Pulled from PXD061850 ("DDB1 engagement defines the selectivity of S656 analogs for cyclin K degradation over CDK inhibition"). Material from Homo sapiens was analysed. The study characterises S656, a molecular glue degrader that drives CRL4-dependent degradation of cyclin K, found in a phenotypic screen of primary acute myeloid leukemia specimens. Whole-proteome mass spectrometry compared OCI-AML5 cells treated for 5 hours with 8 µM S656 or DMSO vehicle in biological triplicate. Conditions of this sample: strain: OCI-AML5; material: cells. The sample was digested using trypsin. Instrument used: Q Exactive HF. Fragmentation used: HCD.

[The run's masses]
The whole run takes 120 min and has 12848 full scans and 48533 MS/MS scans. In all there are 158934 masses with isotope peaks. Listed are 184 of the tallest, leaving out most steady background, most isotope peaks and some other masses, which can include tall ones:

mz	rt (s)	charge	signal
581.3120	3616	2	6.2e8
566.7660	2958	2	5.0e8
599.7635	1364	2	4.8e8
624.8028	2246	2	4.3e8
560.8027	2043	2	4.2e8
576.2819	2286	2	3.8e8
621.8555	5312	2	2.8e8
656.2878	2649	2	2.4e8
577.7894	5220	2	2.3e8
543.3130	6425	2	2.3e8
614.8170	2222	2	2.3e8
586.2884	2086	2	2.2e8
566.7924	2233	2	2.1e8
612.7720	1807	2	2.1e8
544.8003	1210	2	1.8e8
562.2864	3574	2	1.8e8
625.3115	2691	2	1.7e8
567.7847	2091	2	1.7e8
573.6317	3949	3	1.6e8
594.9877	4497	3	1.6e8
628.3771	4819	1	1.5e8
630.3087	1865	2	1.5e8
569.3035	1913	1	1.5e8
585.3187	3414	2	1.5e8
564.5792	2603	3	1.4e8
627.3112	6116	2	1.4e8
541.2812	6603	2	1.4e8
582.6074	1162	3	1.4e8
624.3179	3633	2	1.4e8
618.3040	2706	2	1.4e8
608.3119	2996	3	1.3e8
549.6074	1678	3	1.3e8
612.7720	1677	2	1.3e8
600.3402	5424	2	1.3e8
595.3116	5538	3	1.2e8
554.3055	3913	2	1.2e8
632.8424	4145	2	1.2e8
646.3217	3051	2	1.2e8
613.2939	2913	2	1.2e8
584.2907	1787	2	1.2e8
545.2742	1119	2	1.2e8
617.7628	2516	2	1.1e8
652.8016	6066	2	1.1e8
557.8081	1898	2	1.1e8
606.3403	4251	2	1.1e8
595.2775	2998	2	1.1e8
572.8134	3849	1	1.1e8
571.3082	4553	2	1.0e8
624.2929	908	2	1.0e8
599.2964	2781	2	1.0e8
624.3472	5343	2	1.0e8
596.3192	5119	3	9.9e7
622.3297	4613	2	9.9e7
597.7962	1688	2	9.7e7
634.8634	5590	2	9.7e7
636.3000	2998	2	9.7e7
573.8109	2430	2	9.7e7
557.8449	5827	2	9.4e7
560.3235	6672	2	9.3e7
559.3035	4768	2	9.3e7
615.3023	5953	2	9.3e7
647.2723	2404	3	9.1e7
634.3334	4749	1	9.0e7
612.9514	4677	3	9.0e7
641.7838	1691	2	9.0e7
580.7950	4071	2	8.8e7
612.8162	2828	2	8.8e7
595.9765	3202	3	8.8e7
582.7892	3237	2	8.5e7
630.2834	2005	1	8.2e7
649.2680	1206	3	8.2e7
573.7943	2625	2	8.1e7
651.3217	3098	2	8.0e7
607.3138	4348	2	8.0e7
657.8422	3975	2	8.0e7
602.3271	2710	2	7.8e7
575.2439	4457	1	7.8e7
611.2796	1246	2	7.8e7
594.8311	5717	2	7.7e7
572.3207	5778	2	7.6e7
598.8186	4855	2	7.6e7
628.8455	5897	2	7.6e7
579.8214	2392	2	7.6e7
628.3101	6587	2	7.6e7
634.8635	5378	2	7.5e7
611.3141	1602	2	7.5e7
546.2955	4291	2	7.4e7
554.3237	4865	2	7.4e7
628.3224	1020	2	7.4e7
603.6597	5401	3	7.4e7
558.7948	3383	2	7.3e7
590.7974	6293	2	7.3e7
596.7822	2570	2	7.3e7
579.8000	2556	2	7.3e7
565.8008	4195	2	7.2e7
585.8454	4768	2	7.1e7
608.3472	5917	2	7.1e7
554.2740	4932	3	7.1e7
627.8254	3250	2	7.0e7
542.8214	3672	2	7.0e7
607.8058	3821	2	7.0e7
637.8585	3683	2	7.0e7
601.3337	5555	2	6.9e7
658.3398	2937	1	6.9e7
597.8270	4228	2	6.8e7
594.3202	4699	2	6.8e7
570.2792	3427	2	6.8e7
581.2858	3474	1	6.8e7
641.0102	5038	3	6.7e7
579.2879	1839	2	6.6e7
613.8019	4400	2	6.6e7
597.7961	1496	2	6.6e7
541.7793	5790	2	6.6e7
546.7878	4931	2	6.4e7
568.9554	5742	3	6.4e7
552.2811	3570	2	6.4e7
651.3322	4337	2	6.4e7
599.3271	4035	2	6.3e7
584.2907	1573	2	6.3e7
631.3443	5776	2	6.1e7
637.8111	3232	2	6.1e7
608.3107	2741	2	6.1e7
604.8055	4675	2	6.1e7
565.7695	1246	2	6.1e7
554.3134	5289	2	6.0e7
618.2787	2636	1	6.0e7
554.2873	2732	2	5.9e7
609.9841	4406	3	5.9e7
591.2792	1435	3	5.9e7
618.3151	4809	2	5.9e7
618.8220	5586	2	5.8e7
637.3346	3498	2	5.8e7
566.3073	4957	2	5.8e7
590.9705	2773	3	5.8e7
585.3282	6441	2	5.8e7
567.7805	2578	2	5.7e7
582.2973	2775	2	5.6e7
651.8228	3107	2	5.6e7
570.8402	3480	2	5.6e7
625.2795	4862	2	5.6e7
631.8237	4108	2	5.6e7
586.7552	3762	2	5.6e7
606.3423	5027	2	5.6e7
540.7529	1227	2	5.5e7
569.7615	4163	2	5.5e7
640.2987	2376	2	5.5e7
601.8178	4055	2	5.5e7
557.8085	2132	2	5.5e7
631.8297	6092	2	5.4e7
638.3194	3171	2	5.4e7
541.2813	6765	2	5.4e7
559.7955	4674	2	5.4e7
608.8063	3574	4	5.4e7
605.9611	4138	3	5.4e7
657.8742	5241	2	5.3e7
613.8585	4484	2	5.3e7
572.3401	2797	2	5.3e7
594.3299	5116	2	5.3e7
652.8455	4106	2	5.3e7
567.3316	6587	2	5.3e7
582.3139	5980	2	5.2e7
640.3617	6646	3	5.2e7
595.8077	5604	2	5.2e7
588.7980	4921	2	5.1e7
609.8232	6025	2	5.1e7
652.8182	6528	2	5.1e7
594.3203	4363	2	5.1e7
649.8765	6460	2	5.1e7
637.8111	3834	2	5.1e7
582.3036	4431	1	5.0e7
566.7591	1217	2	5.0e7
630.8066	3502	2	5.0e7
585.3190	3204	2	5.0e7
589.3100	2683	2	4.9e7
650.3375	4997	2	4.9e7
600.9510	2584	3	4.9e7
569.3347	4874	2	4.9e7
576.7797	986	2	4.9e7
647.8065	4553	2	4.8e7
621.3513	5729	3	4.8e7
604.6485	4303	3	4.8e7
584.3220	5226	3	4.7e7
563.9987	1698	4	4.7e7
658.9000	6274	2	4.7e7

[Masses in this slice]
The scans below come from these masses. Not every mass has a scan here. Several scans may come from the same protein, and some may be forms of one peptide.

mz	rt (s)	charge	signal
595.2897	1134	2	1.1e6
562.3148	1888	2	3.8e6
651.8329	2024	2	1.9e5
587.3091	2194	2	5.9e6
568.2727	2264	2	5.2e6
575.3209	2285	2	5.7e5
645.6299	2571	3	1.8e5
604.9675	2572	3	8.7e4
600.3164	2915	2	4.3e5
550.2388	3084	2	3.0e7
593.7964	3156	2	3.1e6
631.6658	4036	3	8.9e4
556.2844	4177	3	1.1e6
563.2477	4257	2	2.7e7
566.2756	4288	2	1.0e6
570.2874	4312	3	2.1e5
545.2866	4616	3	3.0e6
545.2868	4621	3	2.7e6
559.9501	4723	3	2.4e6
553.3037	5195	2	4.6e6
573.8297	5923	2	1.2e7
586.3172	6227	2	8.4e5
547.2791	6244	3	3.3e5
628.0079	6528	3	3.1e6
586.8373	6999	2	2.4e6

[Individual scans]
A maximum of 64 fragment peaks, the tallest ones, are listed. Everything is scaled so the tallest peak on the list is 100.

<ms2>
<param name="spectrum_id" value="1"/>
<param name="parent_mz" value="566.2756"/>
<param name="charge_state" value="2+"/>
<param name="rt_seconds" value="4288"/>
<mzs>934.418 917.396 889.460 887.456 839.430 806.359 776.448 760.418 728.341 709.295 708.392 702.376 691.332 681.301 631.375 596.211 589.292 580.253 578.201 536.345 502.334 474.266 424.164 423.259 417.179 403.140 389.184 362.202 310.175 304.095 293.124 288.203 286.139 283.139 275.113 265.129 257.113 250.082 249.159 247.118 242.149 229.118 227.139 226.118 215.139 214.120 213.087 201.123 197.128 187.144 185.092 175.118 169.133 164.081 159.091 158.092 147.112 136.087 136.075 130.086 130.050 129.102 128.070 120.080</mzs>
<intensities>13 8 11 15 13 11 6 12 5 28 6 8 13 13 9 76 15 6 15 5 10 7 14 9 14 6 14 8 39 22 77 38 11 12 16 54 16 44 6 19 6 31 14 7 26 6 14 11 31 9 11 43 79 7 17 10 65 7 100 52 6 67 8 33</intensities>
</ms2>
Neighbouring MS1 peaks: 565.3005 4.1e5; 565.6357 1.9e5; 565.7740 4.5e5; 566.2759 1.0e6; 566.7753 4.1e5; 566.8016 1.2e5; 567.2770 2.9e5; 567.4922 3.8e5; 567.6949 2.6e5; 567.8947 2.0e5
Best candidate: [Delta:H(2)C(2)]-EHMGDILYK
Probability: 75%
Alternative assignments: another sequence or form, probability 25%
Source protein: V-type proton ATPase catalytic subunit A (ATP6V1A, P38606), if the peptide is right
Identified fragments:
m/z 147.112: y1
m/z 310.175: y2
m/z 423.259: y3
m/z 536.345: y4
m/z 708.392: y6
m/z 839.430: y7
m/z 293.124: b2
m/z 424.164: b3
m/z 596.211: b5
m/z 709.295: b6
m/z 129.102: y1-H2O
m/z 130.086: y1-NH3
m/z 275.113: b2-H2O
m/z 578.201: b5-H2O
m/z 128.070: a1
m/z 265.129: a2
m/z 681.301: a6
m/z 201.123: internal DI-CO
m/z 229.118: internal DI
m/z 286.139: internal GDI
m/z 304.095: internal MGD
m/z 417.179: internal MGDI
m/z 136.075: imm Y

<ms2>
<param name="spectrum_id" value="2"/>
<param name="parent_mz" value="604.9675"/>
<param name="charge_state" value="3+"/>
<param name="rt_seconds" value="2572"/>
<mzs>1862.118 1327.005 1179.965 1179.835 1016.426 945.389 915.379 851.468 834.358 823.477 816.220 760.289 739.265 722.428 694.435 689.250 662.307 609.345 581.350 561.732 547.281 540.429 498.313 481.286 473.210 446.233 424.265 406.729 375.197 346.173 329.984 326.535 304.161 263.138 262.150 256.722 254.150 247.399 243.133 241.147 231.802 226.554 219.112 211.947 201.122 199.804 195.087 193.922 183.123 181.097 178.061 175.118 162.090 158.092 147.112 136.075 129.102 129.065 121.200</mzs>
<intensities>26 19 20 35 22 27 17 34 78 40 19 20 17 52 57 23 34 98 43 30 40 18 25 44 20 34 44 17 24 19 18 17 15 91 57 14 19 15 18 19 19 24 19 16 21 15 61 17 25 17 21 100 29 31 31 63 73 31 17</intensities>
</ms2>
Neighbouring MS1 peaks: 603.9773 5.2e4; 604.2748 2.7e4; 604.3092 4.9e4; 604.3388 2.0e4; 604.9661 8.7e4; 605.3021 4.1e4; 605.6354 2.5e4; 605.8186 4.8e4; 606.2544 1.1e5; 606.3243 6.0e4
Best candidate: [Delta:H(2)C(2)]-RLQGQLEQGDDTAAER
Probability: 90%
Source protein: ATP-binding cassette sub-family F member 1 (ABCF1, Q8NE71)
Identified fragments:
m/z 175.118: y1
m/z 304.161: y2
m/z 375.197: y3
m/z 446.233: y4
m/z 547.281: y5
m/z 662.307: y6
m/z 834.358: y8
m/z 183.123: b1
m/z 424.265: b3
m/z 481.286: b4
m/z 241.147: b4++
m/z 609.345: b5
m/z 722.428: b6
m/z 851.468: b7
m/z 158.092: y1-NH3
m/z 945.389: y9-NH3
m/z 581.350: a5
m/z 694.435: a6
m/z 823.477: a7

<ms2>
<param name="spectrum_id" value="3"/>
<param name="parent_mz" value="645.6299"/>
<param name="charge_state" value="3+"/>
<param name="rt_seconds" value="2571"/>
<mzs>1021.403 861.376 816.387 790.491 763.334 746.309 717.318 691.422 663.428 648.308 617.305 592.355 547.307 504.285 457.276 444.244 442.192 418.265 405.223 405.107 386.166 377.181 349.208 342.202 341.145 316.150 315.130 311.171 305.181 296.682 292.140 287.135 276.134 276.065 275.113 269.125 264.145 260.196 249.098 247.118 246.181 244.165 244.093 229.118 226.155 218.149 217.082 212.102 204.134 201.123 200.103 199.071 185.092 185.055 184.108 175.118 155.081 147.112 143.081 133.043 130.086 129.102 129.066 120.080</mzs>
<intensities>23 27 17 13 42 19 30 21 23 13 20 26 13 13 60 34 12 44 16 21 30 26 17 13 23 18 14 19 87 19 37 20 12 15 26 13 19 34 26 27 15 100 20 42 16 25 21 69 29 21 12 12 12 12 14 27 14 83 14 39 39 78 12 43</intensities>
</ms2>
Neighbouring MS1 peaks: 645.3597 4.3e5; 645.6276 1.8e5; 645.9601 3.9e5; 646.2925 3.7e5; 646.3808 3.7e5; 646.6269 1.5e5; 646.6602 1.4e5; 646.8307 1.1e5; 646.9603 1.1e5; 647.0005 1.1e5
Best candidate: [Delta:H(2)C(2)]-QHLENDPGSNEDTDIPK
Probability: 40%
Alternative assignments: another sequence or form, probability 60%
Source protein: Thioredoxin-like protein 1 (TXNL1, O43396), if the peptide is right
Identified fragments:
m/z 147.112: y1
m/z 244.165: y2
m/z 155.081: b1
m/z 292.140: b2
m/z 405.223: b3
m/z 648.308: b5
m/z 763.334: b6
m/z 129.102: y1-H2O
m/z 130.086: y1-NH3
m/z 226.155: y2-H2O
m/z 275.113: b2-NH3
m/z 746.309: b6-NH3
m/z 264.145: a2

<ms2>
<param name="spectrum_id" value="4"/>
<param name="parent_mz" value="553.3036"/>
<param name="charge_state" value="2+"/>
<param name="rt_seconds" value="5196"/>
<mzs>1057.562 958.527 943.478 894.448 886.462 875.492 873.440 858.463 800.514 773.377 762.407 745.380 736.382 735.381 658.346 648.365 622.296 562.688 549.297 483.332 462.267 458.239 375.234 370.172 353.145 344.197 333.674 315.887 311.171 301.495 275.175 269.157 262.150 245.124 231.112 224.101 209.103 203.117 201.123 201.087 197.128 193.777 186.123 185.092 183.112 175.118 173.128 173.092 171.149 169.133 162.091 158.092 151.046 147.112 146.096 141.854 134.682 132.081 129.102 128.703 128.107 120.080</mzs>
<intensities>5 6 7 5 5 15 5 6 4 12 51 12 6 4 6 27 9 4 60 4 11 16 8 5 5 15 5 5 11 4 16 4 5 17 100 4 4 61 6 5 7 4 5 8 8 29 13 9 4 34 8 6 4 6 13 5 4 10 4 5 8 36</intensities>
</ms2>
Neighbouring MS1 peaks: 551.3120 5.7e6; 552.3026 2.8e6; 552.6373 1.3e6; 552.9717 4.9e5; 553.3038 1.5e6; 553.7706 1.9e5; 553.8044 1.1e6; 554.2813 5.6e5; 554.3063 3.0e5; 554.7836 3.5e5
Best candidate: [Delta:H(2)C(2)]-FGLNVSSISR
Probability: 80%
Alternative assignments: another sequence or form, probability 20%
Source protein: SAP domain-containing ribonucleoprotein (SARNP, P82979), if the peptide is right
Identified fragments:
m/z 175.118: y1
m/z 262.150: y2
m/z 375.234: y3
m/z 462.267: y4
m/z 549.297: y5
m/z 648.365: y6
m/z 762.407: y7
m/z 875.492: y8
m/z 231.112: b2
m/z 344.197: b3
m/z 458.239: b4
m/z 158.092: y1-NH3
m/z 245.124: y2-NH3
m/z 745.380: y7-NH3
m/z 858.463: y8-NH3
m/z 146.096: a1
m/z 203.117: a2
m/z 173.128: internal SI-CO
m/z 183.112: internal SI-H2O
m/z 201.123: internal SI
m/z 120.080: imm F

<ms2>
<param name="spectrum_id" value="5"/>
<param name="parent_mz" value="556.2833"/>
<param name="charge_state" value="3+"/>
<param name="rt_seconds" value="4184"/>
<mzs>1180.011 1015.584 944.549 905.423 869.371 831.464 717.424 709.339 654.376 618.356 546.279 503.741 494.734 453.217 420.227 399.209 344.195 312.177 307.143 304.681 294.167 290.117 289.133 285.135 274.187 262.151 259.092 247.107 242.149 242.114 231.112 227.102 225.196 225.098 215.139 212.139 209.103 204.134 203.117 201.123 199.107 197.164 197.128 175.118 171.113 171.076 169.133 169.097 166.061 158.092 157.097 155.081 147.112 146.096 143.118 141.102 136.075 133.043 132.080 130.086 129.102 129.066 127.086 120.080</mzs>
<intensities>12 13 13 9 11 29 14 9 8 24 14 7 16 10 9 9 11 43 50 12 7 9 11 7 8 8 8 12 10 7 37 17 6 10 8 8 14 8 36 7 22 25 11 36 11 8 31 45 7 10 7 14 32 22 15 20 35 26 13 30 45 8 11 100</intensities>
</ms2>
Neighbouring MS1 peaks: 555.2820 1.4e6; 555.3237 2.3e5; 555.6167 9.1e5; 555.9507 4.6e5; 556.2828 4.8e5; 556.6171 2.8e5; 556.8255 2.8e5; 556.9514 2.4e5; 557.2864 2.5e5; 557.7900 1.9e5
Best candidate: [Delta:H(2)C(2)]-FGLESHAHTIQIC[Carbamidomethyl]K
Probability: 85%
Alternative assignments: another sequence or form, probability 15%
Source protein: ATP-binding cassette sub-family F member 1 (ABCF1, Q8NE71)
Identified fragments:
m/z 147.112: y1
m/z 307.143: y2
m/z 420.227: y3
m/z 231.112: b2
m/z 344.195: b3
m/z 905.423: b8
m/z 453.217: b8++
m/z 503.741: b9++
m/z 129.102: y1-H2O
m/z 130.086: y1-NH3
m/z 289.133: y2-H2O
m/z 290.117: y2-NH3
m/z 494.734: b9-H2O++
m/z 146.096: a1
m/z 203.117: a2
m/z 120.080: imm F
m/z 133.043: imm C(cam)

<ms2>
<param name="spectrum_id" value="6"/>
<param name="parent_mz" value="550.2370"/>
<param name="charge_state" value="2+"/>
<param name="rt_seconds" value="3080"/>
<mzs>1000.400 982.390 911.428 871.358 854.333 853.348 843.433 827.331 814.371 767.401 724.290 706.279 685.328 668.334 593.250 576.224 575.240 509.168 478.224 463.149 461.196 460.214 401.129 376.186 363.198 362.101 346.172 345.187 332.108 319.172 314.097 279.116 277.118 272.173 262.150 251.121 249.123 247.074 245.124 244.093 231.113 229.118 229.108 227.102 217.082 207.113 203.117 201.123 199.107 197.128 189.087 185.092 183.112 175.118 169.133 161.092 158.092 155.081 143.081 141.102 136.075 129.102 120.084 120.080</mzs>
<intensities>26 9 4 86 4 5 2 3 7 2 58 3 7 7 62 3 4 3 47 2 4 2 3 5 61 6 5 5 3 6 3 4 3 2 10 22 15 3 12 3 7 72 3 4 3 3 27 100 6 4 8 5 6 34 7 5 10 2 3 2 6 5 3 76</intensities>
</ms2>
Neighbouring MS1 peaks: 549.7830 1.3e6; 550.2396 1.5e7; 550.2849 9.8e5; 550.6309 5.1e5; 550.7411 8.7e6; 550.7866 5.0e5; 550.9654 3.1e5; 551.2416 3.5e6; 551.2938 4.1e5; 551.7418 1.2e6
Best candidate: VEFMDDTSR
Probability: 90%
Source protein: Small ribosomal subunit protein eS28 (RPS28, P62857)
Identified fragments:
m/z 175.118: y1
m/z 262.150: y2
m/z 363.198: y3
m/z 478.224: y4
m/z 593.250: y5
m/z 724.290: y6
m/z 871.358: y7
m/z 1000.400: y8
m/z 229.118: b2
m/z 376.186: b3
m/z 158.092: y1-NH3
m/z 245.124: y2-NH3
m/z 345.187: y3-H2O
m/z 346.172: y3-NH3
m/z 460.214: y4-H2O
m/z 461.196: y4-NH3
m/z 575.240: y5-H2O
m/z 576.224: y5-NH3
m/z 706.279: y6-H2O
m/z 853.348: y7-H2O
m/z 854.333: y7-NH3
m/z 982.390: y8-H2O
m/z 201.123: a2
m/z 161.092: internal TS-CO
m/z 189.087: internal TS
m/z 217.082: internal DT
m/z 247.074: internal MD
m/z 249.123: internal EF-CO
m/z 251.121: internal FM-CO
m/z 277.118: internal EF
m/z 279.116: internal FM
m/z 314.097: internal DDT-H2O
m/z 332.108: internal DDT
m/z 362.101: internal MDD
m/z 463.149: internal MDDT
m/z 509.168: internal FMDD
m/z 120.080: imm F

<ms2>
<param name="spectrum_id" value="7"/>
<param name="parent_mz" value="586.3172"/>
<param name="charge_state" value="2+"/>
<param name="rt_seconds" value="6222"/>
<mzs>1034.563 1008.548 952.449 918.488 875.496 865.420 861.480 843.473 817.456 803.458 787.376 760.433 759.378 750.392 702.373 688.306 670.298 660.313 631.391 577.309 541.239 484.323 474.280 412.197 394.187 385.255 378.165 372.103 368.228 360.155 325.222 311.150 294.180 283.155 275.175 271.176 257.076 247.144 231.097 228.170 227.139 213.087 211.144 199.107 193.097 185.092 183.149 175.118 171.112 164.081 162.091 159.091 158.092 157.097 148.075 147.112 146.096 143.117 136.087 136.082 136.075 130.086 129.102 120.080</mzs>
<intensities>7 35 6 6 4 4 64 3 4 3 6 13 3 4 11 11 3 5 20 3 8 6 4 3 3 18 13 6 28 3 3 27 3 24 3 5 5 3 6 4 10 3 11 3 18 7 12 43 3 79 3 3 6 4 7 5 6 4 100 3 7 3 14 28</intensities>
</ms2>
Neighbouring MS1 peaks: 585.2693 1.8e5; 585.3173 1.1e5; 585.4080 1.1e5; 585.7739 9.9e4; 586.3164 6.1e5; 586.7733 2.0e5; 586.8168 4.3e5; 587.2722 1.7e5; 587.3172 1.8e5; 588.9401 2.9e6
Best candidate: [Delta:H(2)C(2)]-HFTEFVPLR
Probability: 85%
Alternative assignments: another sequence or form, probability 15%
Source protein: V-type proton ATPase catalytic subunit A (ATP6V1A, P38606)
Identified fragments:
m/z 175.118: y1
m/z 385.255: y3
m/z 484.323: y4
m/z 631.391: y5
m/z 760.433: y6
m/z 861.480: y7
m/z 1008.548: y8
m/z 164.081: b1
m/z 311.150: b2
m/z 412.197: b3
m/z 541.239: b4
m/z 688.306: b5
m/z 787.376: b6
m/z 394.187: b6++
m/z 158.092: y1-NH3
m/z 271.176: y2-NH3
m/z 368.228: y3-NH3
m/z 843.473: y7-H2O
m/z 670.298: b5-H2O
m/z 136.087: a1
m/z 283.155: a2
m/z 660.313: a5
m/z 759.378: a6
m/z 577.309: precursor-H2O++
m/z 183.149: internal PL-CO
m/z 211.144: internal PL
m/z 213.087: internal TE-H2O
m/z 231.097: internal TE
m/z 247.144: internal FV
m/z 360.155: internal FTE-H2O
m/z 378.165: internal FTE
m/z 120.080: imm F

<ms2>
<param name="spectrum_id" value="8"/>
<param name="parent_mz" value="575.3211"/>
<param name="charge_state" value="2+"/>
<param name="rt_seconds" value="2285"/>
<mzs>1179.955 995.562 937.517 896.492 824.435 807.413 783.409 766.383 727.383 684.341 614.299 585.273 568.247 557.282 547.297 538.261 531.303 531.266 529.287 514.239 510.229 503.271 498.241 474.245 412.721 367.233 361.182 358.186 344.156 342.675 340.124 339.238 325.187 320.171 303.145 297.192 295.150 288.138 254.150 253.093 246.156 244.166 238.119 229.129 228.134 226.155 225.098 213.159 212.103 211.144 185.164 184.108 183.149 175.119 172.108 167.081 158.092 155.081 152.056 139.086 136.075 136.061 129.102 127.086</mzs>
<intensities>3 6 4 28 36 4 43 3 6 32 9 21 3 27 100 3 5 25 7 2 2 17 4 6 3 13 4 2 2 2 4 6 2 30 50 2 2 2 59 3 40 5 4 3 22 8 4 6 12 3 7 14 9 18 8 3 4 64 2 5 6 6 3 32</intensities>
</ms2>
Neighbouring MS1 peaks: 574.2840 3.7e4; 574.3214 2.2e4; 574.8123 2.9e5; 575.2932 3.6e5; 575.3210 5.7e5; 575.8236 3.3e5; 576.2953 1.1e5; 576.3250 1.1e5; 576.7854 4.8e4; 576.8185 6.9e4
Best candidate: [Delta:H(2)C(2)]-GAVIVVSHDAR
Probability: 85%
Alternative assignments: another sequence or form, probability 15%
Source protein: ATP-binding cassette sub-family F member 1 (ABCF1, Q8NE71)
Identified fragments:
m/z 175.119: y1
m/z 246.156: y2
m/z 361.182: y3
m/z 498.241: y4
m/z 585.273: y5
m/z 684.341: y6
m/z 342.675: y6++
m/z 783.409: y7
m/z 896.492: y8
m/z 995.562: y9
m/z 155.081: b2
m/z 254.150: b3
m/z 367.233: b4
m/z 158.092: y1-NH3
m/z 229.129: y2-NH3
m/z 344.156: y3-NH3
m/z 568.247: y5-NH3
m/z 766.383: y7-NH3
m/z 127.086: a2
m/z 226.155: a3
m/z 339.238: a4
m/z 185.164: internal VI-CO
m/z 213.159: internal VI
m/z 225.098: internal SH
m/z 253.093: internal HD
m/z 340.124: internal SHD

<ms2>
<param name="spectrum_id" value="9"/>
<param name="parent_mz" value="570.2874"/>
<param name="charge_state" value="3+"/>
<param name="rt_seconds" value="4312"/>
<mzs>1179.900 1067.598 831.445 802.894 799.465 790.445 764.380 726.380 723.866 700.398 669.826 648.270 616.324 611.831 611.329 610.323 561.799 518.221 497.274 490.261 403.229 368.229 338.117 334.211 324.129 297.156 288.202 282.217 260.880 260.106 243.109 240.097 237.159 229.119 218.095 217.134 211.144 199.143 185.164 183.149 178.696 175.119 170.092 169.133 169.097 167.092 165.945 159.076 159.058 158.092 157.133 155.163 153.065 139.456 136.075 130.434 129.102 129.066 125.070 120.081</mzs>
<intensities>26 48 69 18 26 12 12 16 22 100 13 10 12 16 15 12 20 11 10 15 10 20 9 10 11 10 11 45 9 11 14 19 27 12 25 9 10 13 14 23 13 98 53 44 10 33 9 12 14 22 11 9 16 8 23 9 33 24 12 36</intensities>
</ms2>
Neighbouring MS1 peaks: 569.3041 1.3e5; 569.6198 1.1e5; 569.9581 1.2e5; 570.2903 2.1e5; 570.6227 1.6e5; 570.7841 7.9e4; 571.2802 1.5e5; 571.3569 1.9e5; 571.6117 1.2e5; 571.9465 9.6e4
Best candidate: NMQNVEH[Carbamidomethyl]VPLSLDR
Probability: 75%
Alternative assignments: another sequence or form, probability 25%
Source protein: Proteasome subunit beta type-1 (PSMB1, P20618), if the peptide is right
Identified fragments:
m/z 175.119: y1
m/z 403.229: y3
m/z 490.261: y4
m/z 700.398: y6
m/z 799.465: y7
m/z 497.274: y8++
m/z 561.799: y9++
m/z 611.329: y10++
m/z 158.092: y1-NH3
m/z 723.866: y12-NH3++
m/z 218.095: a2
m/z 611.831: y10++ M+1

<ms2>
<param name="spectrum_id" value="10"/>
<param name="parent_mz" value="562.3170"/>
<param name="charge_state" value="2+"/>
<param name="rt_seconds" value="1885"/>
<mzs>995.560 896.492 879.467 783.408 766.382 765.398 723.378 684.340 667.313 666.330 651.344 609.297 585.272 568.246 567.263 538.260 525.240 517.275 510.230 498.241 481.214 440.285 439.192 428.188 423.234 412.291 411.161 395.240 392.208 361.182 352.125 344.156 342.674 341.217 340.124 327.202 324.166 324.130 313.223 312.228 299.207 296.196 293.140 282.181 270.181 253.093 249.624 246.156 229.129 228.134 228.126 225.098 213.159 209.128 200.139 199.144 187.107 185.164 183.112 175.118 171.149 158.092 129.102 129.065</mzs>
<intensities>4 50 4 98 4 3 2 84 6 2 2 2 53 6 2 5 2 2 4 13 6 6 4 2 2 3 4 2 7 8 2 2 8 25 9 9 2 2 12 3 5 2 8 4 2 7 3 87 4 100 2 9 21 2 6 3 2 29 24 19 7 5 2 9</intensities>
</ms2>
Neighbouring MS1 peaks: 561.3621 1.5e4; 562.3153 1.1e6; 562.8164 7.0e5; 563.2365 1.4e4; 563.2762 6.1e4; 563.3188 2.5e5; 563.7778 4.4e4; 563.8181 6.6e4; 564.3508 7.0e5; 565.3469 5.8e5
Against scan 8, this peptide measures about 26.01 Da lighter. Shared peaks include scan 8's y3, y4, y5, y6, y6++, y7, y8 and y9. Shifted by that mass: scan 8's b3 to 228.134, b4 to 341.217.
Best candidate: GAVIVVSHDAR
Probability: 99%
Source protein: ATP-binding cassette sub-family F member 1 (ABCF1, Q8NE71)
Identified fragments:
m/z 175.118: y1
m/z 246.156: y2
m/z 361.182: y3
m/z 498.241: y4
m/z 585.272: y5
m/z 293.140: y5++
m/z 684.340: y6
m/z 342.674: y6++
m/z 783.408: y7
m/z 392.208: y7++
m/z 896.492: y8
m/z 995.560: y9
m/z 129.065: b2
m/z 228.134: b3
m/z 341.217: b4
m/z 440.285: b5
m/z 158.092: y1-NH3
m/z 229.129: y2-NH3
m/z 344.156: y3-NH3
m/z 481.214: y4-NH3
m/z 567.263: y5-H2O
m/z 568.246: y5-NH3
m/z 666.330: y6-H2O
m/z 667.313: y6-NH3
m/z 765.398: y7-H2O
m/z 766.382: y7-NH3
m/z 879.467: y8-NH3
m/z 200.139: a3
m/z 313.223: a4
m/z 412.291: a5
m/z 171.149: internal VV-CO
m/z 185.164: internal VI-CO
m/z 187.107: internal VS
m/z 199.144: internal VV
m/z 213.159: internal VI
m/z 225.098: internal SH
m/z 253.093: internal HD
m/z 312.228: internal VIV
m/z 324.130: internal HDA
m/z 324.166: internal VSH
m/z 340.124: internal SHD
m/z 411.161: internal SHDA
m/z 423.234: internal VVSH
m/z 439.192: internal VSHD

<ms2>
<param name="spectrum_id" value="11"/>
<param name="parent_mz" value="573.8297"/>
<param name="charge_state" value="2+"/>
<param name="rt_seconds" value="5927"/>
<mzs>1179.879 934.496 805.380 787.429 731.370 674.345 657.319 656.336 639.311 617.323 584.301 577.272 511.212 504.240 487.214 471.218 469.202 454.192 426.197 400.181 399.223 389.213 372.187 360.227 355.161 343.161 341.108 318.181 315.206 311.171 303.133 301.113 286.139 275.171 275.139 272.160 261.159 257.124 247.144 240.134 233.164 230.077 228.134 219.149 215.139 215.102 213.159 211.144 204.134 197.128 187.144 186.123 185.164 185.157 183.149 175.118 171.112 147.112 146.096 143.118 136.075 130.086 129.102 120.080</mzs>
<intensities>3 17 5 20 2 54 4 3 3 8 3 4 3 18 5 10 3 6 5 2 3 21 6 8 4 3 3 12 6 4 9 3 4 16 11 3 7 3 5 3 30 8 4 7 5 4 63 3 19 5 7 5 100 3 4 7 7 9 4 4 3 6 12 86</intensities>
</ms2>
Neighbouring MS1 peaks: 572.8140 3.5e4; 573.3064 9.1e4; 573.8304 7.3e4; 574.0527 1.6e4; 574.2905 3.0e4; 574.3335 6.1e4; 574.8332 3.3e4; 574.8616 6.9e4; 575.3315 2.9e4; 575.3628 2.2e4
Best candidate: LVFLGLDNAGK
Probability: 99%
Source protein: Small COPII coat GTPase SAR1A (SAR1A, Q9NR31) (or a close relative)
Identified fragments:
m/z 147.112: y1
m/z 204.134: y2
m/z 275.171: y3
m/z 389.213: y4
m/z 504.240: y5
m/z 617.323: y6
m/z 674.345: y7
m/z 787.429: y8
m/z 934.496: y9
m/z 213.159: b2
m/z 360.227: b3
m/z 129.102: y1-H2O
m/z 130.086: y1-NH3
m/z 186.123: y2-H2O
m/z 372.187: y4-NH3
m/z 487.214: y5-NH3
m/z 656.336: y7-H2O
m/z 657.319: y7-NH3
m/z 185.164: a2
m/z 143.118: internal LG-CO
m/z 171.112: internal LG
m/z 219.149: internal VF-CO
m/z 230.077: internal DN
m/z 233.164: internal FL-CO
m/z 247.144: internal VF
m/z 261.159: internal FL
m/z 286.139: internal GLD
m/z 301.113: internal DNA
m/z 318.181: internal FLG
m/z 343.161: internal LDN
m/z 399.223: internal LGLD
m/z 400.181: internal GLDN
m/z 120.080: imm F

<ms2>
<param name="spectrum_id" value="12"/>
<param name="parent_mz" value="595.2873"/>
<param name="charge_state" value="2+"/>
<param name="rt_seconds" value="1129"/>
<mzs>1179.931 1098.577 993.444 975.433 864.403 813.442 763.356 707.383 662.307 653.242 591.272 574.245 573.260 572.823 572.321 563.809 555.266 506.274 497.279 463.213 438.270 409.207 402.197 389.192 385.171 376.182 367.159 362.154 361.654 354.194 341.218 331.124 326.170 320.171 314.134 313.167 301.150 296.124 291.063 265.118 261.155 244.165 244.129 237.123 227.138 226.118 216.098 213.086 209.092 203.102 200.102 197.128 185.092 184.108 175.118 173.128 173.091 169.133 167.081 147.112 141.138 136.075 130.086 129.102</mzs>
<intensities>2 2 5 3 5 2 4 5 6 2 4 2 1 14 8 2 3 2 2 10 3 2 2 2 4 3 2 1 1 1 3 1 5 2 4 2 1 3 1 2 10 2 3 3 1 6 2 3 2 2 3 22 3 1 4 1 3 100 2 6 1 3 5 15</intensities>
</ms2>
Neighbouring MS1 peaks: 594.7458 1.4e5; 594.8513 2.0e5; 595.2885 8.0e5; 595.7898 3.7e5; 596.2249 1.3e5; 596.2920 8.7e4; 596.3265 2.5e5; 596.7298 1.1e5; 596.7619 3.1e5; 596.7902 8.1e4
Best candidate: [Delta:H(2)C(2)]-AVETTAQSDNK
Probability: 85%
Alternative assignments: another sequence or form, probability 15%
Source protein: V-type proton ATPase catalytic subunit A (ATP6V1A, P38606)
Identified fragments:
m/z 147.112: y1
m/z 261.155: y2
m/z 376.182: y3
m/z 463.213: y4
m/z 591.272: y5
m/z 662.307: y6
m/z 763.356: y7
m/z 864.403: y8
m/z 993.444: y9
m/z 197.128: b2
m/z 326.170: b3
m/z 129.102: y1-H2O
m/z 130.086: y1-NH3
m/z 244.129: y2-NH3
m/z 573.260: y5-H2O
m/z 574.245: y5-NH3
m/z 975.433: y9-H2O
m/z 409.207: b4-H2O
m/z 169.133: a2
m/z 173.091: internal TA
m/z 185.092: internal TT-H2O
m/z 200.102: internal AQ
m/z 203.102: internal TT
m/z 216.098: internal QS
m/z 301.150: internal TAQ
m/z 331.124: internal QSD
m/z 402.197: internal TTAQ

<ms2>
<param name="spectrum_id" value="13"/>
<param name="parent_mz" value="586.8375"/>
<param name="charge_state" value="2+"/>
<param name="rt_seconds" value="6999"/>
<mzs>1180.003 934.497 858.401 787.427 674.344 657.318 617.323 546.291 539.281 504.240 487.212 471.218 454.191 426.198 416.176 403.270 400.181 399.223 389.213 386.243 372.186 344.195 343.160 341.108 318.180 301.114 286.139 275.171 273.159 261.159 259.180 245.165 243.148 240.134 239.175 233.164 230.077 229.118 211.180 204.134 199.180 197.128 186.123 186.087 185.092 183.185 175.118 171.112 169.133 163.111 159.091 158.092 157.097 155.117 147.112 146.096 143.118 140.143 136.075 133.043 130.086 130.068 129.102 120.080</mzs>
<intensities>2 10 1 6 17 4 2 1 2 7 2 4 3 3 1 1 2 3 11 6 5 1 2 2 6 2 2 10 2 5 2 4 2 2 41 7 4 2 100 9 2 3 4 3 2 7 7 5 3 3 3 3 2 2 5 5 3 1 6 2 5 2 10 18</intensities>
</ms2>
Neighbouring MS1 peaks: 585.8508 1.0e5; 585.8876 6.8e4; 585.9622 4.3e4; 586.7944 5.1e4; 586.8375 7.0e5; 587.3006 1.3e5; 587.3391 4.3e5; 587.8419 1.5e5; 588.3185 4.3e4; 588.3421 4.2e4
Compared with scan 11, this peptide measures about 26.02 Da heavier. Recurring here: scan 11's y2, y3, y4, y5, y6, y7, y8 and y9. Moved by the same mass: scan 11's b2 to 239.175, b3 to 386.243.
Best candidate: [Delta:H(2)C(2)]-LVFLGLDNAGK
Probability: 85%
Alternative assignments: another sequence or form, probability 15%
Source protein: Small COPII coat GTPase SAR1A (SAR1A, Q9NR31) (or a close relative)
Identified fragments:
m/z 147.112: y1
m/z 204.134: y2
m/z 275.171: y3
m/z 389.213: y4
m/z 504.240: y5
m/z 617.323: y6
m/z 674.344: y7
m/z 787.427: y8
m/z 934.497: y9
m/z 239.175: b2
m/z 386.243: b3
m/z 129.102: y1-H2O
m/z 130.086: y1-NH3
m/z 186.123: y2-H2O
m/z 372.186: y4-NH3
m/z 487.212: y5-NH3
m/z 657.318: y7-NH3
m/z 211.180: a2
m/z 143.118: internal LG-CO
m/z 158.092: internal NA-CO
m/z 171.112: internal LG
m/z 186.087: internal NA
m/z 229.118: internal LD
m/z 230.077: internal DN
m/z 233.164: internal FL-CO
m/z 261.159: internal FL
m/z 286.139: internal GLD
m/z 301.114: internal DNA
m/z 318.180: internal FLG
m/z 343.160: internal LDN
m/z 399.223: internal LGLD
m/z 400.181: internal GLDN
m/z 120.080: imm F

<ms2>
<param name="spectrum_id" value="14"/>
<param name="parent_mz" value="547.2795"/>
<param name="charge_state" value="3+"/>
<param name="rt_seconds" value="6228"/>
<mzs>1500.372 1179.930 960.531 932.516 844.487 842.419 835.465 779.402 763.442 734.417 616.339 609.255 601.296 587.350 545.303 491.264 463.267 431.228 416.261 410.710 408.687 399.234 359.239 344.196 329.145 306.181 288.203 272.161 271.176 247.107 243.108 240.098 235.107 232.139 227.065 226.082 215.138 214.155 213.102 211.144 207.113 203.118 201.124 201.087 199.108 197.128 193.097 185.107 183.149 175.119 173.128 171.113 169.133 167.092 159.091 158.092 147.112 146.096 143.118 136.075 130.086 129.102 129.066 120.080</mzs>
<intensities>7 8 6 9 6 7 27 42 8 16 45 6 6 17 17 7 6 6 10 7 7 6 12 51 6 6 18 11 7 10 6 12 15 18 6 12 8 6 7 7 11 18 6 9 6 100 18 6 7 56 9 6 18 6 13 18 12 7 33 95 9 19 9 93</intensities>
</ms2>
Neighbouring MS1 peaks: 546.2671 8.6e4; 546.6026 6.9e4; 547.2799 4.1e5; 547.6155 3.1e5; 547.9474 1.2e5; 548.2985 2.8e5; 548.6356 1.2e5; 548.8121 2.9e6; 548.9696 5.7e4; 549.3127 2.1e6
Best candidate: [Delta:H(2)C(2)]-IGFFNQQYAEQLR
Probability: 90%
Source protein: ATP-binding cassette sub-family F member 1 (ABCF1, Q8NE71)
Identified fragments:
m/z 175.119: y1
m/z 288.203: y2
m/z 416.261: y3
m/z 545.303: y4
m/z 616.339: y5
m/z 779.402: y6
m/z 197.128: b2
m/z 344.196: b3
m/z 491.264: b4
m/z 158.092: y1-NH3
m/z 271.176: y2-NH3
m/z 399.234: y3-NH3
m/z 169.133: a2
m/z 463.267: a4
m/z 201.087: internal AE
m/z 207.113: internal YA-CO
m/z 235.107: internal YA
m/z 243.108: internal NQ
m/z 329.145: internal AEQ
m/z 120.080: imm F
m/z 136.075: imm Y

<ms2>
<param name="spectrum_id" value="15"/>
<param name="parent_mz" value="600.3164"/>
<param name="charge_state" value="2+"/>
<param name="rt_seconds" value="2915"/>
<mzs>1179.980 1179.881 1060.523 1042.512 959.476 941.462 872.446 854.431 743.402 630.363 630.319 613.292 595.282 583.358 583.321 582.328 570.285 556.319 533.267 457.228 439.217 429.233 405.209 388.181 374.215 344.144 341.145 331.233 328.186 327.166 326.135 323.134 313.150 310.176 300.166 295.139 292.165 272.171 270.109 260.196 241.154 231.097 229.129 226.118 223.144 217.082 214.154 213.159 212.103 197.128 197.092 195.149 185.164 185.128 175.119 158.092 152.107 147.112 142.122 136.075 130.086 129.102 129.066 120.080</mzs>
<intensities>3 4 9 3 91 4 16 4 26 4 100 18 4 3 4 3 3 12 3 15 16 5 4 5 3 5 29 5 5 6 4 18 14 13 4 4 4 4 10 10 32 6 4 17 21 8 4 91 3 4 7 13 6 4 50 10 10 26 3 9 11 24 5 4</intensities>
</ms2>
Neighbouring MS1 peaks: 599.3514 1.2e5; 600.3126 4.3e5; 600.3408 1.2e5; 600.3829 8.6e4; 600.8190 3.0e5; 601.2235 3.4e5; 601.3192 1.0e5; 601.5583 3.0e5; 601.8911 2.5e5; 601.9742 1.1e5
Best candidate: [Delta:H(2)C(2)]-ITSEIPQTER
Probability: 85%
Alternative assignments: another sequence or form, probability 15%
Source protein: SAP domain-containing ribonucleoprotein (SARNP, P82979)
Identified fragments:
m/z 175.119: y1
m/z 405.209: y3
m/z 533.267: y4
m/z 630.319: y5
m/z 743.402: y6
m/z 872.446: y7
m/z 959.476: y8
m/z 1060.523: y9
m/z 241.154: b2
m/z 328.186: b3
m/z 457.228: b4
m/z 158.092: y1-NH3
m/z 388.181: y3-NH3
m/z 613.292: y5-NH3
m/z 854.431: y7-H2O
m/z 941.462: y8-H2O
m/z 1042.512: y9-H2O
m/z 223.144: b2-H2O
m/z 310.176: b3-H2O
m/z 439.217: b4-H2O
m/z 213.159: a2
m/z 429.233: a4
m/z 217.082: internal SE
m/z 226.118: internal PQ
m/z 231.097: internal TE
m/z 327.166: internal PQT

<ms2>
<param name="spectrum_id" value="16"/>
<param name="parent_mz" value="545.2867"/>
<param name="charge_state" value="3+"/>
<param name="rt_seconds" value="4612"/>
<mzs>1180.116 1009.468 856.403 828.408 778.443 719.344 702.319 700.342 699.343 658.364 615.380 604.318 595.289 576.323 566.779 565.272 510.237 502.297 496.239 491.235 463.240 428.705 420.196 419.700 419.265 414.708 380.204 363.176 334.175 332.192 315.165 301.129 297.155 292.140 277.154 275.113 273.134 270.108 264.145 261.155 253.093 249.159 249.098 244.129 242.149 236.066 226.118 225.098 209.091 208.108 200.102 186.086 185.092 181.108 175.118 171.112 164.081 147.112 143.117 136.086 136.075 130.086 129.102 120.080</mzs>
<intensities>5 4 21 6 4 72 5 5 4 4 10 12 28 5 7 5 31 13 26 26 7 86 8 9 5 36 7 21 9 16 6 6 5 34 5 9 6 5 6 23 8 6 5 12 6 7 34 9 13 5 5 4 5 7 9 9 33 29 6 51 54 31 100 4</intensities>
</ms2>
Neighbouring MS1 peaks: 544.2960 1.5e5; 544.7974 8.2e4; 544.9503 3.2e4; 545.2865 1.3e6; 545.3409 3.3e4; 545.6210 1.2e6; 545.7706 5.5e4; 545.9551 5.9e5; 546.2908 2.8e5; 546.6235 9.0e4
Best candidate: [Delta:H(2)C(2)]-HQAQIDHYLGLANK
Probability: 85%
Alternative assignments: another sequence or form, probability 15%
Source protein: Reticulon-4 (RTN4, Q9NQC3)
Identified fragments:
m/z 147.112: y1
m/z 261.155: y2
m/z 332.192: y3
m/z 502.297: y5
m/z 615.380: y6
m/z 778.443: y7
m/z 164.081: b1
m/z 292.140: b2
m/z 363.176: b3
m/z 491.235: b4
m/z 604.318: b5
m/z 719.344: b6
m/z 856.403: b7
m/z 428.705: b7++
m/z 510.237: b8++
m/z 566.779: b9++
m/z 595.289: b10++
m/z 129.102: y1-H2O
m/z 130.086: y1-NH3
m/z 244.129: y2-NH3
m/z 315.165: y3-NH3
m/z 275.113: b2-NH3
m/z 702.319: b6-NH3
m/z 419.700: b7-H2O++
m/z 420.196: b7-NH3++
m/z 136.086: a1
m/z 264.145: a2
m/z 463.240: a4
m/z 576.323: a5
m/z 828.408: a7
m/z 143.117: internal LG-CO
m/z 171.112: internal LG
m/z 186.086: internal AN
m/z 200.102: internal QA
m/z 225.098: internal DH-CO
m/z 242.149: internal QI
m/z 249.159: internal YL-CO
m/z 253.093: internal DH
m/z 273.134: internal HY-CO
m/z 277.154: internal YL
m/z 301.129: internal HY
m/z 334.175: internal YLG
m/z 136.075: imm Y

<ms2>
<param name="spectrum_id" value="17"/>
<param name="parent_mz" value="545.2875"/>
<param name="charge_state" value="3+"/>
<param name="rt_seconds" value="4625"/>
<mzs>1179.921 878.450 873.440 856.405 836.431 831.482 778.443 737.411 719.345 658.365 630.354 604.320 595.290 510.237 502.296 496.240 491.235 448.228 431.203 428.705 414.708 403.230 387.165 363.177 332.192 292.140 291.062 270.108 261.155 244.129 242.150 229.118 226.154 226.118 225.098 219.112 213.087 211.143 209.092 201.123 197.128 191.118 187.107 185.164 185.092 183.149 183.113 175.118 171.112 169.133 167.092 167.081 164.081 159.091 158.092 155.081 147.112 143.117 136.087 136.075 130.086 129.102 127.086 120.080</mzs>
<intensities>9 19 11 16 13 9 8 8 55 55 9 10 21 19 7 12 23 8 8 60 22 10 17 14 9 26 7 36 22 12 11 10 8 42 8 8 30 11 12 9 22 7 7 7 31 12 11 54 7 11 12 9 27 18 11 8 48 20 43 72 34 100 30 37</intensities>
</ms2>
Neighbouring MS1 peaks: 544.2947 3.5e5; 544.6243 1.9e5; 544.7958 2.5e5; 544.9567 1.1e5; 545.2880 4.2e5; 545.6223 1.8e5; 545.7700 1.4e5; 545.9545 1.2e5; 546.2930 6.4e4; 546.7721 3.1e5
Same precursor as scan 16 and at about the same time. Shared peaks include that scan's b7++, b8++, b10++, y1, y2, y3, y5 and y7.
Best candidate: [Delta:H(2)C(2)]-HQAQIDHYLGLANK
Probability: 90%
Source protein: Reticulon-4 (RTN4, Q9NQC3)
Identified fragments:
m/z 147.112: y1
m/z 261.155: y2
m/z 332.192: y3
m/z 502.296: y5
m/z 778.443: y7
m/z 164.081: b1
m/z 292.140: b2
m/z 363.177: b3
m/z 491.235: b4
m/z 604.320: b5
m/z 719.345: b6
m/z 856.405: b7
m/z 428.705: b7++
m/z 510.237: b8++
m/z 595.290: b10++
m/z 129.102: y1-H2O
m/z 130.086: y1-NH3
m/z 244.129: y2-NH3
m/z 136.087: a1
m/z 242.150: internal GLA
m/z 136.075: imm Y

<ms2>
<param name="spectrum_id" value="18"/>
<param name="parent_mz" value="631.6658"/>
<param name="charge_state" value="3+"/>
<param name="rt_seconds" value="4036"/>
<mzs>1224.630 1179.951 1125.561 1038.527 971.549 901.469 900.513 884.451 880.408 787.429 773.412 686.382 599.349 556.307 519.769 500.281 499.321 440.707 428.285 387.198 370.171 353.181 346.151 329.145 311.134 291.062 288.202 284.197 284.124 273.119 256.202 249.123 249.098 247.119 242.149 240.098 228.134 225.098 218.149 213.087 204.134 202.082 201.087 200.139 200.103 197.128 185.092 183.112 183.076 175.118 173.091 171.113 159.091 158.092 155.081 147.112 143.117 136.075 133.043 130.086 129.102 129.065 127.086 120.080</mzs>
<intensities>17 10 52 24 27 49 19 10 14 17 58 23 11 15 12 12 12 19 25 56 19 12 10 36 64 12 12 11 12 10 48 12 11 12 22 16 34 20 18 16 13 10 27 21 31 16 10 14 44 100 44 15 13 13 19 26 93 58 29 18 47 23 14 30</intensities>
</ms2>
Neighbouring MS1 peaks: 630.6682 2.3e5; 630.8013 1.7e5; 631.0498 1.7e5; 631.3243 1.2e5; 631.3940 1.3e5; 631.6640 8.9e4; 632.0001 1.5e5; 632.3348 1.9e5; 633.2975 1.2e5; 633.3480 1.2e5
Best candidate: [Delta:H(2)C(2)]-SSQIGAVVSHQSSVIPDR
Probability: 90%
Source protein: Pyridoxine-5'-phosphate oxidase (PNPO, Q9NVS9)
Identified fragments:
m/z 175.118: y1
m/z 387.198: y3
m/z 500.281: y4
m/z 599.349: y5
m/z 686.382: y6
m/z 773.412: y7
m/z 901.469: y8
m/z 1038.527: y9
m/z 519.769: y9++
m/z 1125.561: y10
m/z 1224.630: y11
m/z 201.087: b2
m/z 329.145: b3
m/z 158.092: y1-NH3
m/z 273.119: y2-NH3
m/z 370.171: y3-NH3
m/z 884.451: y8-NH3
m/z 183.076: b2-H2O
m/z 311.134: b3-H2O
m/z 173.091: a2
m/z 129.065: internal GA
m/z 143.117: internal IG-CO
m/z 171.113: internal IG
m/z 185.092: internal PD-CO
m/z 213.087: internal PD
m/z 225.098: internal SH
m/z 228.134: internal GAV
m/z 242.149: internal QI

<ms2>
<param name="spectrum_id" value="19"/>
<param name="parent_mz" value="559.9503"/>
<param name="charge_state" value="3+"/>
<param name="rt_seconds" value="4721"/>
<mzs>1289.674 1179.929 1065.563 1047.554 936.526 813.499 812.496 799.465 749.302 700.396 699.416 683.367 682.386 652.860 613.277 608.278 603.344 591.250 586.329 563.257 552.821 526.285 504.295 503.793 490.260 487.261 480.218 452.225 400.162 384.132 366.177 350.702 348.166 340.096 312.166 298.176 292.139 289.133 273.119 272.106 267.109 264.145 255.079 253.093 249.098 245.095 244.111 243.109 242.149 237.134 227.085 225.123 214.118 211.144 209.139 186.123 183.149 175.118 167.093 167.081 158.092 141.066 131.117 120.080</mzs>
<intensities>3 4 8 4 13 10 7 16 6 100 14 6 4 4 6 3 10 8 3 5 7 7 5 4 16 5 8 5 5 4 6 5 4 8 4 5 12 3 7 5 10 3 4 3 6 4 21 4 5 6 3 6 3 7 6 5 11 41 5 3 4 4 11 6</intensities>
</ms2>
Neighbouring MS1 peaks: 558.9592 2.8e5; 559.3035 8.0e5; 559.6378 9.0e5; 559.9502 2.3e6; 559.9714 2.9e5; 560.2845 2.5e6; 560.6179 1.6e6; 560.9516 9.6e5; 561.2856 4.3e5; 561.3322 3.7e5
Best candidate: [Delta:H(2)C(2)]-NMQNVEHVPLSLDR
Probability: 90%
Source protein: Proteasome subunit beta type-1 (PSMB1, P20618)
Identified fragments:
m/z 175.118: y1
m/z 490.260: y4
m/z 603.344: y5
m/z 700.396: y6
m/z 350.702: y6++
m/z 799.465: y7
m/z 936.526: y8
m/z 1065.563: y9
m/z 141.066: b1
m/z 272.106: b2
m/z 400.162: b3
m/z 613.277: b5
m/z 158.092: y1-NH3
m/z 273.119: y2-NH3
m/z 682.386: y6-H2O
m/z 683.367: y6-NH3
m/z 1047.554: y9-H2O
m/z 255.079: b2-NH3
m/z 244.111: a2
m/z 183.149: internal PL-CO
m/z 186.123: internal NV-CO
m/z 209.139: internal HV-CO
m/z 211.144: internal PL
m/z 214.118: internal NV
m/z 237.134: internal HV
m/z 243.109: internal QN
m/z 249.098: internal EH-H2O
m/z 267.109: internal EH
m/z 298.176: internal PLS
m/z 348.166: internal VEH-H2O
m/z 366.177: internal VEH
m/z 480.218: internal NVEH
m/z 526.285: internal PLSLD

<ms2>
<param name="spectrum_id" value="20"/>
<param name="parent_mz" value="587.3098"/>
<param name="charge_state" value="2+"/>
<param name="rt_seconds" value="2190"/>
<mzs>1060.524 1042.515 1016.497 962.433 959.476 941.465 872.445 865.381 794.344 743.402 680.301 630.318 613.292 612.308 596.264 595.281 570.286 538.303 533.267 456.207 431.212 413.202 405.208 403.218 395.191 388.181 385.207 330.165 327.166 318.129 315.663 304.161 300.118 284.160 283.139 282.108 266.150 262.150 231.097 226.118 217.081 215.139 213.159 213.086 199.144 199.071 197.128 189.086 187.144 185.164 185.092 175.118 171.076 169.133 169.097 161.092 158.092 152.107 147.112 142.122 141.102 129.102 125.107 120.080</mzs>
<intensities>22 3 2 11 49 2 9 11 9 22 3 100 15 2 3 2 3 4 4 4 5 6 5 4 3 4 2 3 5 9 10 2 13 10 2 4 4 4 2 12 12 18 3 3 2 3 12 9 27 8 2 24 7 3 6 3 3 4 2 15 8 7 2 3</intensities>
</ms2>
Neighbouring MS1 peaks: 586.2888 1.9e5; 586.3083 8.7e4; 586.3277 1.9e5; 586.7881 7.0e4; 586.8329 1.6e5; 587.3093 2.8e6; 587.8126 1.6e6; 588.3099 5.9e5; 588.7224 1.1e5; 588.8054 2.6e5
Against scan 15, this peptide measures about 26.01 Da lighter. The peaks in common include scan 15's y1, y3, y4, y5, y6, y7, y8 and y9. Shifted by that mass: that scan's b2 to 215.139, b4 to 431.212.
Best candidate: ITSEIPQTER
Probability: 99%
Source protein: SAP domain-containing ribonucleoprotein (SARNP, P82979)
Identified fragments:
m/z 175.118: y1
m/z 304.161: y2
m/z 405.208: y3
m/z 533.267: y4
m/z 630.318: y5
m/z 315.663: y5++
m/z 743.402: y6
m/z 872.445: y7
m/z 959.476: y8
m/z 1060.524: y9
m/z 215.139: b2
m/z 431.212: b4
m/z 158.092: y1-NH3
m/z 388.181: y3-NH3
m/z 612.308: y5-H2O
m/z 613.292: y5-NH3
m/z 941.465: y8-H2O
m/z 1042.515: y9-H2O
m/z 197.128: b2-H2O
m/z 284.160: b3-H2O
m/z 413.202: b4-H2O
m/z 187.144: a2
m/z 403.218: a4
m/z 161.092: internal TS-CO
m/z 171.076: internal TS-H2O
m/z 189.086: internal TS
m/z 199.071: internal SE-H2O
m/z 213.086: internal TE-H2O
m/z 217.081: internal SE
m/z 226.118: internal PQ
m/z 231.097: internal TE
m/z 300.118: internal TSE-H2O
m/z 318.129: internal TSE
m/z 327.166: internal PQT
m/z 330.165: internal SEI
m/z 456.207: internal PQTE

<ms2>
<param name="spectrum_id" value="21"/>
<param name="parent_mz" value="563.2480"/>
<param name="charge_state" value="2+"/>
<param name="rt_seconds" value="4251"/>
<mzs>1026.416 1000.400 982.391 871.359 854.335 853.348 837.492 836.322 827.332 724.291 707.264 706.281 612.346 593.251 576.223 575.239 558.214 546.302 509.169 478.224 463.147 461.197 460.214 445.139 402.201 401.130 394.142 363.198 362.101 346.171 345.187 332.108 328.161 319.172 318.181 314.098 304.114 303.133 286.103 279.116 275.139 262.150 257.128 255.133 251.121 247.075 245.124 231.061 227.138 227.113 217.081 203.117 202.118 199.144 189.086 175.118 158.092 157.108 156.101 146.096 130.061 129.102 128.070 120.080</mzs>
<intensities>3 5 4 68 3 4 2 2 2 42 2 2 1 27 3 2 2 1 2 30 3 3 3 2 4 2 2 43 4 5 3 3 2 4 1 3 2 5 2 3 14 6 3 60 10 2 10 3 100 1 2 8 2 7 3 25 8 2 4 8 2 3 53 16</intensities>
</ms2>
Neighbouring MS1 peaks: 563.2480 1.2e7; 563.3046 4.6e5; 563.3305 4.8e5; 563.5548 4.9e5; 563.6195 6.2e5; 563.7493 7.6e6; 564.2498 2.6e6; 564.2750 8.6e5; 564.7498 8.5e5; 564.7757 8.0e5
Compared with scan 6, the neutral mass is about 26.02 Da heavier. Recurring here: scan 6's y1, y2, y3, y4, y5, y6, y7 and y8. Shifted by that mass: that scan's b2 to 255.133, b3 to 402.201.
Best candidate: [Delta:H(2)C(2)]-VEFMDDTSR
Probability: 85%
Alternative assignments: another sequence or form, probability 15%
Source protein: Small ribosomal subunit protein eS28 (RPS28, P62857)
Identified fragments:
m/z 175.118: y1
m/z 262.150: y2
m/z 363.198: y3
m/z 478.224: y4
m/z 593.251: y5
m/z 724.291: y6
m/z 871.359: y7
m/z 1000.400: y8
m/z 255.133: b2
m/z 402.201: b3
m/z 157.108: y1-H2O
m/z 158.092: y1-NH3
m/z 245.124: y2-NH3
m/z 345.187: y3-H2O
m/z 346.171: y3-NH3
m/z 460.214: y4-H2O
m/z 461.197: y4-NH3
m/z 575.239: y5-H2O
m/z 576.223: y5-NH3
m/z 706.281: y6-H2O
m/z 707.264: y6-NH3
m/z 853.348: y7-H2O
m/z 854.335: y7-NH3
m/z 982.391: y8-H2O
m/z 227.138: a2
m/z 189.086: internal TS
m/z 217.081: internal DT
m/z 231.061: internal DD
m/z 247.075: internal MD
m/z 251.121: internal FM-CO
m/z 279.116: internal FM
m/z 286.103: internal DTS-H2O
m/z 304.114: internal DTS
m/z 314.098: internal DDT-H2O
m/z 332.108: internal DDT
m/z 362.101: internal MDD
m/z 394.142: internal FMD
m/z 463.147: internal MDDT
m/z 509.169: internal FMDD
m/z 120.080: imm F

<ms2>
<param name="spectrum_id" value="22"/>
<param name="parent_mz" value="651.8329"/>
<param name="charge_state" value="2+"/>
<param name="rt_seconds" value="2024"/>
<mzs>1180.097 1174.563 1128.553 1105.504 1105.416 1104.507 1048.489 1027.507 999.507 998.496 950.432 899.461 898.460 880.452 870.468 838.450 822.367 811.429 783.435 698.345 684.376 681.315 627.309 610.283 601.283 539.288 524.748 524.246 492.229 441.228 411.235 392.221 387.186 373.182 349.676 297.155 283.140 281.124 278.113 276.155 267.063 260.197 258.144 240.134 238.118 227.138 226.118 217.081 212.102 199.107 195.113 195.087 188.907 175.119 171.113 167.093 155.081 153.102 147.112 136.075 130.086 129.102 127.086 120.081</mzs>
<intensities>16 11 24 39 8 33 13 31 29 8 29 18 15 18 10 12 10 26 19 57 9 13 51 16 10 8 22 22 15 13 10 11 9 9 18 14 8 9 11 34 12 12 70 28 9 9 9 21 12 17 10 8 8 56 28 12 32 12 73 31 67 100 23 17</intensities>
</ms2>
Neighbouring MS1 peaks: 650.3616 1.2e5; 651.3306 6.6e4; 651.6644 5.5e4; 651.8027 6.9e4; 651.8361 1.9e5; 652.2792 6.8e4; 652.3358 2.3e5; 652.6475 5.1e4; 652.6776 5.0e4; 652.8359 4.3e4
Best candidate: [Delta:H(2)C(2)]-IDRTDAISEEK
Probability: 85%
Alternative assignments: another sequence or form, probability 15%
Source protein: Small COPII coat GTPase SAR1A (SAR1A, Q9NR31)
Identified fragments:
m/z 147.112: y1
m/z 276.155: y2
m/z 492.229: y4
m/z 411.235: b3
m/z 627.309: b5
m/z 698.345: b6
m/z 349.676: b6++
m/z 811.429: b7
m/z 898.460: b8
m/z 1027.507: b9
m/z 129.102: y1-H2O
m/z 130.086: y1-NH3
m/z 258.144: y2-H2O
m/z 387.186: y3-H2O
m/z 610.283: b5-NH3
m/z 681.315: b6-NH3
m/z 880.452: b8-H2O
m/z 227.138: a2
m/z 783.435: a7
m/z 870.468: a8
m/z 999.507: a9
m/z 373.182: internal DRT

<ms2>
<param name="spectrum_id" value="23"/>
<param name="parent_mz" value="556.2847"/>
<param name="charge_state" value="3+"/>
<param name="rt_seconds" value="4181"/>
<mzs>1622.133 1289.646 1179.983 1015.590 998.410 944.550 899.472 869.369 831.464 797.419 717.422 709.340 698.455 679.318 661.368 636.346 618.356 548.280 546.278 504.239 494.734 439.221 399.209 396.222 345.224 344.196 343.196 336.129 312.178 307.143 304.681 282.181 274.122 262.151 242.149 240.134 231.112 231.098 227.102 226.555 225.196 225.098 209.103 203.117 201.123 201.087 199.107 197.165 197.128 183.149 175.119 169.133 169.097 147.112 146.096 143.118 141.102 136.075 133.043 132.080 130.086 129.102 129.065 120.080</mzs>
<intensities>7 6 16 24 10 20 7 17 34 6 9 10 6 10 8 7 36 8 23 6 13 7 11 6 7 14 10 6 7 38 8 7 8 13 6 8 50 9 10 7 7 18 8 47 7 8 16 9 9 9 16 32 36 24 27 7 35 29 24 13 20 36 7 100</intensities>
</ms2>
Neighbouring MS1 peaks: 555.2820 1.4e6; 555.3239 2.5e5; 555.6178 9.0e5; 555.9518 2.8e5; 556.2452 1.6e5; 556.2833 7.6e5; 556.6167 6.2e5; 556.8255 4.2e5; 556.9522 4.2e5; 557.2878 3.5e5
The same precursor as scan 5 and at about the same time. The peaks in common include that scan's b2, b3, y1 and y2.
Best candidate: [Delta:H(2)C(2)]-FGLESHAHTIQIC[Carbamidomethyl]K
Probability: 85%
Alternative assignments: another sequence or form, probability 15%
Source protein: ATP-binding cassette sub-family F member 1 (ABCF1, Q8NE71)
Identified fragments:
m/z 147.112: y1
m/z 307.143: y2
m/z 548.280: y4
m/z 661.368: y5
m/z 899.472: y7
m/z 231.112: b2
m/z 344.196: b3
m/z 129.102: y1-H2O
m/z 130.086: y1-NH3
m/z 679.318: b6-H2O
m/z 494.734: b9-H2O++
m/z 146.096: a1
m/z 203.117: a2
m/z 343.196: internal TIQ
m/z 120.080: imm F
m/z 133.043: imm C(cam)

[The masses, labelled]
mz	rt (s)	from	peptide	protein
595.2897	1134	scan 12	[Delta:H(2)C(2)]-AVETTAQSDNK	ATP6V1A
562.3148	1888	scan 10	GAVIVVSHDAR	ABCF1
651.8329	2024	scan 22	[Delta:H(2)C(2)]-IDRTDAISEEK	SAR1A
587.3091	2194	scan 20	ITSEIPQTER	SARNP
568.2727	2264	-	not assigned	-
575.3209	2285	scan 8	[Delta:H(2)C(2)]-GAVIVVSHDAR	ABCF1
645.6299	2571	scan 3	[Delta:H(2)C(2)]-QHLENDPGSNEDTDIPK (only a guess)	TXNL1, if the peptide is right
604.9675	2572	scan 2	[Delta:H(2)C(2)]-RLQGQLEQGDDTAAER	ABCF1
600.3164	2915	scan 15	[Delta:H(2)C(2)]-ITSEIPQTER	SARNP
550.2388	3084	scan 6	VEFMDDTSR	RPS28
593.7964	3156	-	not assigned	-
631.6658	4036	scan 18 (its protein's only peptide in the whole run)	[Delta:H(2)C(2)]-SSQIGAVVSHQSSVIPDR	PNPO (rests on one peptide)
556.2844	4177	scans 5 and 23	[Delta:H(2)C(2)]-FGLESHAHTIQIC[Carbamidomethyl]K	ABCF1
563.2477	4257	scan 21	[Delta:H(2)C(2)]-VEFMDDTSR	RPS28
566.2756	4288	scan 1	[Delta:H(2)C(2)]-EHMGDILYK (uncertain)	ATP6V1A, if the peptide is right
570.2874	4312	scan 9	NMQNVEH[Carbamidomethyl]VPLSLDR (uncertain)	PSMB1, if the peptide is right
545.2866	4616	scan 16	[Delta:H(2)C(2)]-HQAQIDHYLGLANK	RTN4
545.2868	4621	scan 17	[Delta:H(2)C(2)]-HQAQIDHYLGLANK	RTN4
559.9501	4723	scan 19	[Delta:H(2)C(2)]-NMQNVEHVPLSLDR	PSMB1
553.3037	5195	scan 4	[Delta:H(2)C(2)]-FGLNVSSISR (uncertain)	SARNP, if the peptide is right
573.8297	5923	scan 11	LVFLGLDNAGK	SAR1A (or a close relative)
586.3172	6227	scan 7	[Delta:H(2)C(2)]-HFTEFVPLR	ATP6V1A
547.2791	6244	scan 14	[Delta:H(2)C(2)]-IGFFNQQYAEQLR	ABCF1
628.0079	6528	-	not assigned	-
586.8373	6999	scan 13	[Delta:H(2)C(2)]-LVFLGLDNAGK	SAR1A (or a close relative)

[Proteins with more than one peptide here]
- Scans 2, 5, 8, 10, 14 and 23: 4 peptides of ATP-binding cassette sub-family F member 1 (ABCF1, Q8NE71). These scans cover residues 396-411, 690-702, 729-742 and 790-800 of its 845 residues.
- Scans 7 and 12: 2 peptides of V-type proton ATPase catalytic subunit A (ATP6V1A, P38606). These scans cover residues 468-476 and 554-564 of its 617 residues. Scan 1 may belong here too.
- Scans 11, 13 and 22: 2 peptides of Small COPII coat GTPase SAR1A (SAR1A, Q9NR31). These scans cover residues 28-38 and 136-146 of its 198 residues. 1 of the peptides could also come from a close relative.